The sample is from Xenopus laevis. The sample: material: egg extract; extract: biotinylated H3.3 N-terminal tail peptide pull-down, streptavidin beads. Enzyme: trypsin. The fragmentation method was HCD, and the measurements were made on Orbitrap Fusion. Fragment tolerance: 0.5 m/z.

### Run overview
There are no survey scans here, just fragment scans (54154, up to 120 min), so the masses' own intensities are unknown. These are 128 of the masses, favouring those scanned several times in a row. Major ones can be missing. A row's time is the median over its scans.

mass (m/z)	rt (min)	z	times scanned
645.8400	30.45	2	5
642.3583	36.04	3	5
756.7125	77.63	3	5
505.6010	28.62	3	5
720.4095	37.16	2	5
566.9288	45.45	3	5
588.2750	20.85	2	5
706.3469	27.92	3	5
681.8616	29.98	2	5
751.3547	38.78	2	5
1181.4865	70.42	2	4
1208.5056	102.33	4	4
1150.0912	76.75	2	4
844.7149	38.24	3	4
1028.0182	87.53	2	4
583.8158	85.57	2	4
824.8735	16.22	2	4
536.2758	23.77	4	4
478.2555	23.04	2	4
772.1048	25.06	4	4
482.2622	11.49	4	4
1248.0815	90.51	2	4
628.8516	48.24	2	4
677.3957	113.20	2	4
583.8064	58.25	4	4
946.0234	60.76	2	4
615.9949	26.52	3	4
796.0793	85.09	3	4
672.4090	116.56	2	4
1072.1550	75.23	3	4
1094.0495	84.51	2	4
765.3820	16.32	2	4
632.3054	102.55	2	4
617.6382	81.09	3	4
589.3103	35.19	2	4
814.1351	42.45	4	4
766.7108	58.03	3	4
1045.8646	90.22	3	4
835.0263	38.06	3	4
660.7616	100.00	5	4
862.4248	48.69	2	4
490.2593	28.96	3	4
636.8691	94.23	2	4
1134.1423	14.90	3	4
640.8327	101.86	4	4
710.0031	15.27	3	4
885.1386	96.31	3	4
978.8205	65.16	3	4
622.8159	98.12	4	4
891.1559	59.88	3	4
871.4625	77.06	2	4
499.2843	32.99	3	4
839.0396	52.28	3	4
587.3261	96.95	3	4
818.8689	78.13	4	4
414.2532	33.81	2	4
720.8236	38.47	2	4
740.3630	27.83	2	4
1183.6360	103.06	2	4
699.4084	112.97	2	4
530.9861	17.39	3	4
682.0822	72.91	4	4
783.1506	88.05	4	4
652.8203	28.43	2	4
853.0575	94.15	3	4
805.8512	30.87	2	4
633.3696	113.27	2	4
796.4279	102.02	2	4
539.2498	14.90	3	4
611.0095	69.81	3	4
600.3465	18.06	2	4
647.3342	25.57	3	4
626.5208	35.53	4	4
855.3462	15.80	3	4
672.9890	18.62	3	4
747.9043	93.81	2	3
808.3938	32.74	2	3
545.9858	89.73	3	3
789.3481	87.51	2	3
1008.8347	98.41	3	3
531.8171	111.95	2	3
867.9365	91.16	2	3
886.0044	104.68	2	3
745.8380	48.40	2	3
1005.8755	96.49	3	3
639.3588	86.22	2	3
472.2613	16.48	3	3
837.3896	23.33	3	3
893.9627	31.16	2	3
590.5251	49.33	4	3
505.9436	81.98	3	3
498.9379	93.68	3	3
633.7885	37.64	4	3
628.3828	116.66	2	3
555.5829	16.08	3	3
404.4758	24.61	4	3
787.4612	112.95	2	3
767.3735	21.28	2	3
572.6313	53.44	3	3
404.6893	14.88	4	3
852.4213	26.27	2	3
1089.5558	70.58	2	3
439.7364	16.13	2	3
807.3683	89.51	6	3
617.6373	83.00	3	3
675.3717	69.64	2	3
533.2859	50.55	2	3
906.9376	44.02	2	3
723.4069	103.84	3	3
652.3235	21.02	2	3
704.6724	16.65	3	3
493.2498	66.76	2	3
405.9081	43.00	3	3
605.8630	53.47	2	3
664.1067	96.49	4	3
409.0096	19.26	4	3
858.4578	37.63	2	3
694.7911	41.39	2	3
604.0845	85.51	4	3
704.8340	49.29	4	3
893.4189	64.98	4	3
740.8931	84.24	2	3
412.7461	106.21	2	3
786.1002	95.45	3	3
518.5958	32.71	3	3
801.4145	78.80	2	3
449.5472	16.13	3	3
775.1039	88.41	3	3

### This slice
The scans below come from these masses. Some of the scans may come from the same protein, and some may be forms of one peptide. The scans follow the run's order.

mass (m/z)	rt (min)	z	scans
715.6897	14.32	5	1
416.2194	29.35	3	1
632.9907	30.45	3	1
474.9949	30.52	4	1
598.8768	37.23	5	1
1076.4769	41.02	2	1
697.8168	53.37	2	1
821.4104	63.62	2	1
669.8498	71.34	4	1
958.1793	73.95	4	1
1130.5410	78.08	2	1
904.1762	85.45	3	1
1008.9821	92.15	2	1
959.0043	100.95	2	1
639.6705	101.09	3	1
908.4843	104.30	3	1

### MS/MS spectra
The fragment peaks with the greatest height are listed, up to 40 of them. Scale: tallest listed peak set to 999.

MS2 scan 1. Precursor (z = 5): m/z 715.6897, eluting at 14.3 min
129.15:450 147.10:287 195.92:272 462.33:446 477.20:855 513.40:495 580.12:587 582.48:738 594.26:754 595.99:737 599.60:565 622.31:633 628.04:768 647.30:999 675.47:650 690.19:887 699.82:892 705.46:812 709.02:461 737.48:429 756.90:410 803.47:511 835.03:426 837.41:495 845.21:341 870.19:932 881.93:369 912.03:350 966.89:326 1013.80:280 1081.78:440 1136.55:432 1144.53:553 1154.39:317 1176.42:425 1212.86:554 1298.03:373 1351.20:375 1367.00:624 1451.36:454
Likeliest peptide: none found

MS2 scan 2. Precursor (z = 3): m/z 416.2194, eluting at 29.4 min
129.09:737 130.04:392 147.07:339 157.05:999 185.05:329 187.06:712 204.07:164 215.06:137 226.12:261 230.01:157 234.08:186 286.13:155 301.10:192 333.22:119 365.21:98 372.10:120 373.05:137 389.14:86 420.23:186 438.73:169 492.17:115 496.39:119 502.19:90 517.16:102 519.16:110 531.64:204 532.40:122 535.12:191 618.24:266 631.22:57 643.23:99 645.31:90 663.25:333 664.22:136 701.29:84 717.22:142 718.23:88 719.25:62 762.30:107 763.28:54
Likeliest peptide: AIADNVKDWSK
Confidence: firm, 99%
Marked peaks: {"y1-H2O": 129.09, "y1": 147.07, "a2": 157.05, "b2": 185.05, "y2": 234.08, "y3": 420.23, "y7(2+)": 438.73, "y8(2+)": 496.39, "y4-H2O": 517.16, "y9(2+)": 531.64, "y4": 535.12, "y5-H2O": 645.31, "y5": 663.25, "y5 iso1": 664.22, "y6": 762.30, "y6 iso1": 763.28}

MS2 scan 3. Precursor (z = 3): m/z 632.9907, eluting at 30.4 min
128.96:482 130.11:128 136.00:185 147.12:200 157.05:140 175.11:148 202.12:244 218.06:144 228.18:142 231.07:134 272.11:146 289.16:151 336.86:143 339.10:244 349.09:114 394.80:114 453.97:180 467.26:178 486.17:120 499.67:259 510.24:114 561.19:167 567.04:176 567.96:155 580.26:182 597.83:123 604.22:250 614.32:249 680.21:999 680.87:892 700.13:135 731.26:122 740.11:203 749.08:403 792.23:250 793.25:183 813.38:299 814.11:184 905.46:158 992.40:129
Likeliest peptide: SAIEHPNSYPEVLRER
Confidence: good, 90%
Marked peaks: {"Imm-Y": 136.00, "y1-H2O": 157.05, "y1": 175.11, "b3": 272.11, "y5(2+)": 336.86, "a5": 510.24, "y15(3+) or b11-H2O(2+)": 604.22, "y11(2+)": 680.21, "b7-H2O": 731.26, "y12(2+)": 749.08, "y13(2+)": 813.38, "y15(2+)": 905.46}

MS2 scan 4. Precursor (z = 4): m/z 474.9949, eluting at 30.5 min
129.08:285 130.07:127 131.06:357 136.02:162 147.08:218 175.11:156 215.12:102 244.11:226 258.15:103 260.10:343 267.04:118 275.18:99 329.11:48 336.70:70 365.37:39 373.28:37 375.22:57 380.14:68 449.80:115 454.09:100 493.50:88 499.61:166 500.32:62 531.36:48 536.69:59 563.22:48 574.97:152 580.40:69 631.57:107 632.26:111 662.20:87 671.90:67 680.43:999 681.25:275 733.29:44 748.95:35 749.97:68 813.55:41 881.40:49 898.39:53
Same neutral mass as scan 3, at another charge and at about the same time. Shared peaks include that scan's y1, y5(2+), y11(2+), y12(2+) and y13(2+).
Likeliest peptide: SAIEHPNSYPEVLRER
Confidence: firm, 99%
Marked peaks: {"a2": 131.06, "Imm-Y": 136.02, "y1": 175.11, "a3": 244.11, "y5(2+)": 336.70, "a4": 373.28, "b7(2+)": 375.22, "y7(2+)": 449.80, "y11(3+)": 454.09, "b9(2+)": 500.32, "y8(2+)": 531.36, "y9(2+)": 574.97, "y14(3+)": 580.40, "y10(2+)": 632.26, "y11(2+)": 680.43, "y12(2+)": 748.95, "y13(2+)": 813.55, "y7-NH3": 881.40, "y7": 898.39}

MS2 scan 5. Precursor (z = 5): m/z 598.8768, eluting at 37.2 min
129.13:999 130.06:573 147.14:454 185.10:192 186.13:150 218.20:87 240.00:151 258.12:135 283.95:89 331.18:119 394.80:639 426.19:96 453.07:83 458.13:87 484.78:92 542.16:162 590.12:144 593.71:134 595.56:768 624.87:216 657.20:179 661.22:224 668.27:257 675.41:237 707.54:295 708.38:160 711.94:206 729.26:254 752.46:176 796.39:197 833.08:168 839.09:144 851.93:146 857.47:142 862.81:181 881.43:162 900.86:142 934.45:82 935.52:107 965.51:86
Likeliest peptide: no reliable match

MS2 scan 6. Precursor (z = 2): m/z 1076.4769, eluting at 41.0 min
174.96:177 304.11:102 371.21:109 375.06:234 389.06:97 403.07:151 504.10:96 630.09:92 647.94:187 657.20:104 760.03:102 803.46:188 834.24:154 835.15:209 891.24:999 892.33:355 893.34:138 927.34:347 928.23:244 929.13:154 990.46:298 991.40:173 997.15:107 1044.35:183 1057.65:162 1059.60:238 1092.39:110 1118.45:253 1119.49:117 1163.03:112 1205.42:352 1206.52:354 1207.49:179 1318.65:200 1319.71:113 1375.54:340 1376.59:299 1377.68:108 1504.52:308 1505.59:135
Likeliest peptide: MQDSGEEGLSQVGSNETVER
Confidence: firm, 99%
Marked peaks: {"y1": 174.96, "y2": 304.11, "b3": 375.06, "y3": 403.07, "y4": 504.10, "b6-H2O": 630.09, "b6": 647.94, "b7-NH3": 760.03, "y7 or b8": 834.24, "y8": 891.24, "y8 iso1": 892.33, "y9": 990.46, "y9 iso1": 991.40, "y10": 1118.45, "y10 iso1": 1119.49, "y11": 1205.42, "y12": 1318.65, "y12 iso1": 1319.71, "y13": 1375.54, "y13 iso1": 1376.59, "y14": 1504.52, "y14 iso1": 1505.59}

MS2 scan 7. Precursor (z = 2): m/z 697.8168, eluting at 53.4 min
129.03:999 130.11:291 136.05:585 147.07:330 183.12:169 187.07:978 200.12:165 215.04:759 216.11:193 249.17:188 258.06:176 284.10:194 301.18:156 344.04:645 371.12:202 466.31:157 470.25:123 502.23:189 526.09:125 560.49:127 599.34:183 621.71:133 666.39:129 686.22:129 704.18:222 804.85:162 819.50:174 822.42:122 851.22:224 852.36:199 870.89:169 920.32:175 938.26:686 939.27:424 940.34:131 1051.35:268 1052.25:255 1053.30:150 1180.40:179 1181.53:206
Likeliest peptide: DVELSFSDMSHK
Confidence: firm, 99%
Marked peaks: {"y1-H2O": 129.03, "y1": 147.07, "a2": 187.07, "b2": 215.04, "y2": 284.10, "b3": 344.04, "y3": 371.12, "y4": 502.23, "b5-H2O or y9(2+)": 526.09, "y6-H2O": 686.22, "y6": 704.18, "y7": 851.22, "y8-H2O": 920.32, "y8": 938.26, "y8 iso1": 939.27, "y9": 1051.35, "y10": 1180.40}

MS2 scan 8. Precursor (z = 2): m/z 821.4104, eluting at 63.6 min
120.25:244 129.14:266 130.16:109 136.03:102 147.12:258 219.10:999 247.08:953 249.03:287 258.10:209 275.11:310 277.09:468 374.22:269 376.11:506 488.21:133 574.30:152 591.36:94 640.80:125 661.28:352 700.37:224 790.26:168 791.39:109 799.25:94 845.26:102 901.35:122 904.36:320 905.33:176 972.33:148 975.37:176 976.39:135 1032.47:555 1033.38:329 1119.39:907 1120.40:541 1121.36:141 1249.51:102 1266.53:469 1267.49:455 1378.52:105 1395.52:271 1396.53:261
Likeliest peptide: VFEFSGANESSLVQK
Confidence: firm, 99%
Marked peaks: {"y1": 147.12, "a2": 219.10, "b2": 247.08, "y2-NH3": 258.10, "y2": 275.11, "y3": 374.22, "b3": 376.11, "y9(2+)": 488.21, "y5": 574.30, "y6": 661.28, "y7": 790.26, "y7 iso1": 791.39, "y8": 904.36, "y8 iso1": 905.33, "y9": 975.37, "y9 iso1": 976.39, "y10": 1032.47, "y10 iso1": 1033.38, "y11": 1119.39, "y11 iso1": 1120.40, "y12-NH3": 1249.51, "y12": 1266.53, "y12 iso1": 1267.49, "y13-NH3": 1378.52, "y13": 1395.52, "y13 iso1": 1396.53}

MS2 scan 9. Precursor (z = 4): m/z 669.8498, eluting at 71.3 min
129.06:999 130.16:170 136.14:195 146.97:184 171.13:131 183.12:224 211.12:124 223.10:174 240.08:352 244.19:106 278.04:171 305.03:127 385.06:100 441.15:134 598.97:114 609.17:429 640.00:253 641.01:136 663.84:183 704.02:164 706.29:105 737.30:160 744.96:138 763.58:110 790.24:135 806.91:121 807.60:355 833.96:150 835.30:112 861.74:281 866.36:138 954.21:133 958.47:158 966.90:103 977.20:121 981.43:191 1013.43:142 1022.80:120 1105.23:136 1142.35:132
Likeliest peptide: EKPIKEMDLITVHEFGTVPAYMK
Confidence: firm, 99%
Marked peaks: {"y1-H2O": 129.06, "y1": 146.97, "b2-H2O": 240.08, "y2": 278.04, "y5(2+)": 305.03, "y3": 441.15, "y5": 609.17, "y19(3+)": 737.30, "y8": 866.36, "y9": 1013.43, "y19(2+)": 1105.23, "y10": 1142.35}

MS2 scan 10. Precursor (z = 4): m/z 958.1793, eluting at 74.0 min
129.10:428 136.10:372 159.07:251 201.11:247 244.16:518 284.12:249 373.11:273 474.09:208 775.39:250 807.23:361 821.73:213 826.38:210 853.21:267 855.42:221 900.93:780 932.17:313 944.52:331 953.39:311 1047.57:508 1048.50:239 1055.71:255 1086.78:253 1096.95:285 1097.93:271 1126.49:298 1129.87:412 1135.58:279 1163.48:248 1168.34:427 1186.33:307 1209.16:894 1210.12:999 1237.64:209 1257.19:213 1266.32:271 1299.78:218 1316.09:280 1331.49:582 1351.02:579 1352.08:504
Likeliest peptide: ATEAASSAYYNPADPHNVYMPMDRPPPYAPYEDK as its M+1 isotope
Confidence: tentative, 55%
Close rivals: other [tentative, 45%]
Marked peaks: {"y1-H2O": 129.10, "Imm-Y": 136.10, "b3-H2O": 284.12, "b4": 373.11, "y23(3+)": 900.93, "prec-H2O(4+)": 953.39, "y26(3+)": 1047.57, "b21(2+)": 1126.49, "y20(2+)": 1209.16, "y23(2+)": 1351.02}

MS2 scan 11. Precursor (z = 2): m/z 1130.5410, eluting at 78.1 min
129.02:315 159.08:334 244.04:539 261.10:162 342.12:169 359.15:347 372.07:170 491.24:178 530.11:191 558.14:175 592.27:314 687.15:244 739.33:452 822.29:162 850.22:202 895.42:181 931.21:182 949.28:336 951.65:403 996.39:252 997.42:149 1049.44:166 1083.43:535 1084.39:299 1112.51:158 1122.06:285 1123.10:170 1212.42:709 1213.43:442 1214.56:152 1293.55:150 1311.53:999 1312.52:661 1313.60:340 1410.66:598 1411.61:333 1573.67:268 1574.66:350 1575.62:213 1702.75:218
Likeliest peptide: WGDAGAEYVVESTGVFTTKDK
Confidence: firm, 99%
Marked peaks: {"y1-H2O": 129.02, "b2": 244.04, "b3": 359.15, "y3-H2O": 372.07, "y4": 491.24, "a6": 530.11, "b6": 558.14, "y5": 592.27, "b7": 687.15, "y6": 739.33, "a8": 822.29, "b8": 850.22, "y8": 895.42, "b9-H2O": 931.21, "b9": 949.28, "y18(2+)": 951.65, "y9": 996.39, "y9 iso1": 997.42, "y10": 1083.43, "y10 iso1": 1084.39, "y11": 1212.42, "y11 iso1": 1213.43, "y12-H2O": 1293.55, "y12": 1311.53, "y12 iso1": 1312.52, "y13": 1410.66, "y13 iso1": 1411.61, "y14": 1573.67, "y15": 1702.75}

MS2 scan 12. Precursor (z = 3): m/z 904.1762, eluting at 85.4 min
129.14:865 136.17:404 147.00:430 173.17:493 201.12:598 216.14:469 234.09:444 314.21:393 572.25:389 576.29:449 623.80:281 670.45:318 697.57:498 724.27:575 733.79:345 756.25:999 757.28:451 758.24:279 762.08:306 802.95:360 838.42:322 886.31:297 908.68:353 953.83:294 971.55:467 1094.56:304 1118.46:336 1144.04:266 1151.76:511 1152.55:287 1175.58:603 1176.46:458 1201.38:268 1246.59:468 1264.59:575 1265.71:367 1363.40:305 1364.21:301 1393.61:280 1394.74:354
Likeliest peptide: SLLLSRPVLDGLEAAGFSKPSPIQSK
Confidence: firm, 99%
Marked peaks: {"y1-H2O": 129.14, "y1": 147.00, "a2": 173.17, "b2": 201.12, "y2": 234.09, "b3": 314.21, "y5": 572.25, "b11(2+)": 576.29, "y12(2+) or b12-H2O(2+)": 623.80, "b6": 670.45, "b13(2+)": 697.57, "y7": 756.25, "y7 iso1": 757.28, "y22(3+)": 762.08, "y9": 971.55, "b10": 1094.56, "y10": 1118.46, "b11": 1151.76, "y11": 1175.58, "y11 iso1": 1176.46, "y12": 1246.59, "b12": 1264.59, "b12 iso1": 1265.71, "b13": 1393.61}

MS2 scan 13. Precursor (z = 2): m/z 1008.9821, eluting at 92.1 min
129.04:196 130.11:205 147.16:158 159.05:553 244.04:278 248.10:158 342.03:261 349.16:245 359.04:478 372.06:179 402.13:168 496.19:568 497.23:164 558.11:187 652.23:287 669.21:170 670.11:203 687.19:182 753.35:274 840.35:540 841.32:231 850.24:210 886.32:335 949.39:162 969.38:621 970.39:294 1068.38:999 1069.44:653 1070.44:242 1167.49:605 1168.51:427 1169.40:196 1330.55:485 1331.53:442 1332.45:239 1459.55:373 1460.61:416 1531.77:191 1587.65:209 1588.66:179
Relative to scan 11, this peptide measures about 243.12 Da lighter. Shared peaks include scan 11's b2, b3, b6, b7, b8 and b9. Shifted by that mass: that scan's y4 to 248.10 (y2 here), y5 to 349.16 (y3 here), y6 to 496.19 (y4 here), y8 to 652.23 (y6 here), y9 to 753.35 (y7 here).
Likeliest peptide: WGDAGAEYVVESTGVFTTK
Confidence: firm, 99%
Marked peaks: {"y1-H2O": 129.04, "y1": 147.16, "b2": 244.04, "y2": 248.10, "b3-NH3": 342.03, "y3": 349.16, "b3": 359.04, "a4": 402.13, "y4": 496.19, "y4 iso1": 497.23, "b6": 558.11, "y6": 652.23, "b7-H2O": 669.21, "b7-NH3": 670.11, "b7": 687.19, "y7": 753.35, "y8": 840.35, "y8 iso1": 841.32, "b8": 850.24, "b9": 949.39, "y9": 969.38, "y9 iso1": 970.39, "y10": 1068.38, "y10 iso1": 1069.44, "y11": 1167.49, "y11 iso1": 1168.51, "y12": 1330.55, "y12 iso1": 1331.53, "y13": 1459.55, "y13 iso1": 1460.61, "y15": 1587.65, "y15 iso1": 1588.66}

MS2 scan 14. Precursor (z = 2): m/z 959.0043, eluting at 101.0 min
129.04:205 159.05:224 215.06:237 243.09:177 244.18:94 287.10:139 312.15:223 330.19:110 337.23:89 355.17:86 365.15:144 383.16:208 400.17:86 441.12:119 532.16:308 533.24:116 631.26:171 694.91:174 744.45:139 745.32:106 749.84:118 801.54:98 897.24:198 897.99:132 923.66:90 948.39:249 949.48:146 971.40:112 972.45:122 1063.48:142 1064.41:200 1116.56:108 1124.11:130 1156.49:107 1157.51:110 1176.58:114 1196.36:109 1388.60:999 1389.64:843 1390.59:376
Likeliest peptide: ELSAQPDIDGFLVGGASLK
Confidence: firm, 99%
Marked peaks: {"y1-H2O": 129.04, "a2": 215.06, "b2 or y2-NH3": 243.09, "b3-H2O": 312.15, "b3 or y3-NH3": 330.19, "b4-H2O": 383.16, "y4-H2O": 400.17, "y6": 532.16, "y6 iso1": 533.24, "y7": 631.26, "y14(2+)": 694.91, "y8": 744.45, "y15-H2O(2+)": 749.84, "y10": 948.39, "y10 iso1": 949.48, "y11": 1063.48, "b11-NH3": 1156.49, "y12": 1176.58, "y14": 1388.60, "y14 iso1": 1389.64}

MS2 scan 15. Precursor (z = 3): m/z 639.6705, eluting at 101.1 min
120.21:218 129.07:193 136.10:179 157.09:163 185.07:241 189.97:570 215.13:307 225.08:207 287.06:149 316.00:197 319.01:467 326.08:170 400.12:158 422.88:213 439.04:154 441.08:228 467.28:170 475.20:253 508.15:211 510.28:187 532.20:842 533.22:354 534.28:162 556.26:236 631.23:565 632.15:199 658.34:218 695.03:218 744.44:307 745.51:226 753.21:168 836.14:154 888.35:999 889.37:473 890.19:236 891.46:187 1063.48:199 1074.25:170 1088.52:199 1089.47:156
Same neutral mass as scan 14, in a different charge state and at about the same time. The peaks in common include that scan's y6, y7, y8, y11 and y14(2+).
Likeliest peptide: ELSAQPDIDGFLVGGASLK
Confidence: good, 90%
Marked peaks: {"y1-H2O": 129.07, "a2": 215.13, "b2-H2O": 225.08, "y4-H2O": 400.12, "y5": 475.20, "y6": 532.20, "y6 iso1": 533.22, "y7": 631.23, "y7 iso1": 632.15, "y14(2+)": 695.03, "y8": 744.44, "y9": 891.46, "y11": 1063.48}

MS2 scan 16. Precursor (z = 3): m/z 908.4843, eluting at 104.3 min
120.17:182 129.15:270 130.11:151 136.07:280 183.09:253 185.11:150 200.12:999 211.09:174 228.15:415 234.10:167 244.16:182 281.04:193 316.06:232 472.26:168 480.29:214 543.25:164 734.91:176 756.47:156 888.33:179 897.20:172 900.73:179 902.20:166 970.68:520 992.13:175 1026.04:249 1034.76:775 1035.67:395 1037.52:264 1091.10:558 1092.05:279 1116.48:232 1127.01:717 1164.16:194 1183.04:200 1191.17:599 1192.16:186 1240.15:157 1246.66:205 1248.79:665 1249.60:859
Likeliest peptide: NLDEAIQFINDREKPLALYVFSK
Confidence: firm, 99%
Marked peaks: {"Imm-F": 120.17, "y1-H2O": 129.15, "Imm-Y": 136.07, "a2": 200.12, "b2-NH3": 211.09, "b2": 228.15, "y2": 234.10, "b4": 472.26, "y4": 480.29, "b5": 543.25, "y6": 756.47, "y15(2+)": 897.20, "y16(2+)": 970.68, "y17(2+)": 1034.76, "y9": 1037.52, "y18(2+)": 1091.10, "y19(2+)": 1127.01, "y20(2+)": 1191.17, "y21(2+)": 1248.79}

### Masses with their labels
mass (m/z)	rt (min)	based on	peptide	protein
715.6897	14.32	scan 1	no label	-
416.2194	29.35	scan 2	AIADNVKDWSK	tpi1
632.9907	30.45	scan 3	SAIEHPNSYPEVLRER	ddx20.L
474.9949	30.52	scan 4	SAIEHPNSYPEVLRER	ddx20.L
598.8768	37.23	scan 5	no label	-
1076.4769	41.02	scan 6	MQDSGEEGLSQVGSNETVER	Eyes absent homolog (A0A974DNB4)
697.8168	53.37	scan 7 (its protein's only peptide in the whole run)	DVELSFSDMSHK	wbp2nl.S (rests on one peptide)
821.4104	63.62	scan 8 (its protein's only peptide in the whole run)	VFEFSGANESSLVQK	Thioredoxin (A2VDE6) (rests on one peptide)
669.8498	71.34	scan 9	EKPIKEMDLITVHEFGTVPAYMK	SKA complex subunit 1 (A0A974I631)
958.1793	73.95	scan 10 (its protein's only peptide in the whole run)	ATEAASSAYYNPADPHNVYMPMDRPPPYAPYEDK as its M+1 isotope (uncertain)	wbp2nl.S, if the peptide is right (rests on one peptide)
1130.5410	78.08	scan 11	WGDAGAEYVVESTGVFTTKDK	gapdh.L
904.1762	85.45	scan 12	SLLLSRPVLDGLEAAGFSKPSPIQSK	ddx20.L
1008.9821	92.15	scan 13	WGDAGAEYVVESTGVFTTK	gapdh.L
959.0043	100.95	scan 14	ELSAQPDIDGFLVGGASLK	a variant or close relative of tpi1
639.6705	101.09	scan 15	ELSAQPDIDGFLVGGASLK	a variant or close relative of tpi1
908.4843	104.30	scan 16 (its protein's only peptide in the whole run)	NLDEAIQFINDREKPLALYVFSK	aldh3a2.S (rests on one peptide)

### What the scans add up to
- Scans 2, 14 and 15: 2 peptides of Triosephosphate isomerase (tpi1, Q7ZWN5) or of its close relatives.
- Scans 3, 4 and 12: 2 peptides of RNA helicase (ddx20.L, A0A1L8HF67). These scans cover residues 27-52 and 629-644 of its 775 residues.
- Scans 11 and 13: 2 peptides of Glyceraldehyde-3-phosphate dehydrogenase (gapdh.L, Q8AY70). These scans cover residues 85-105 of its 333 residues.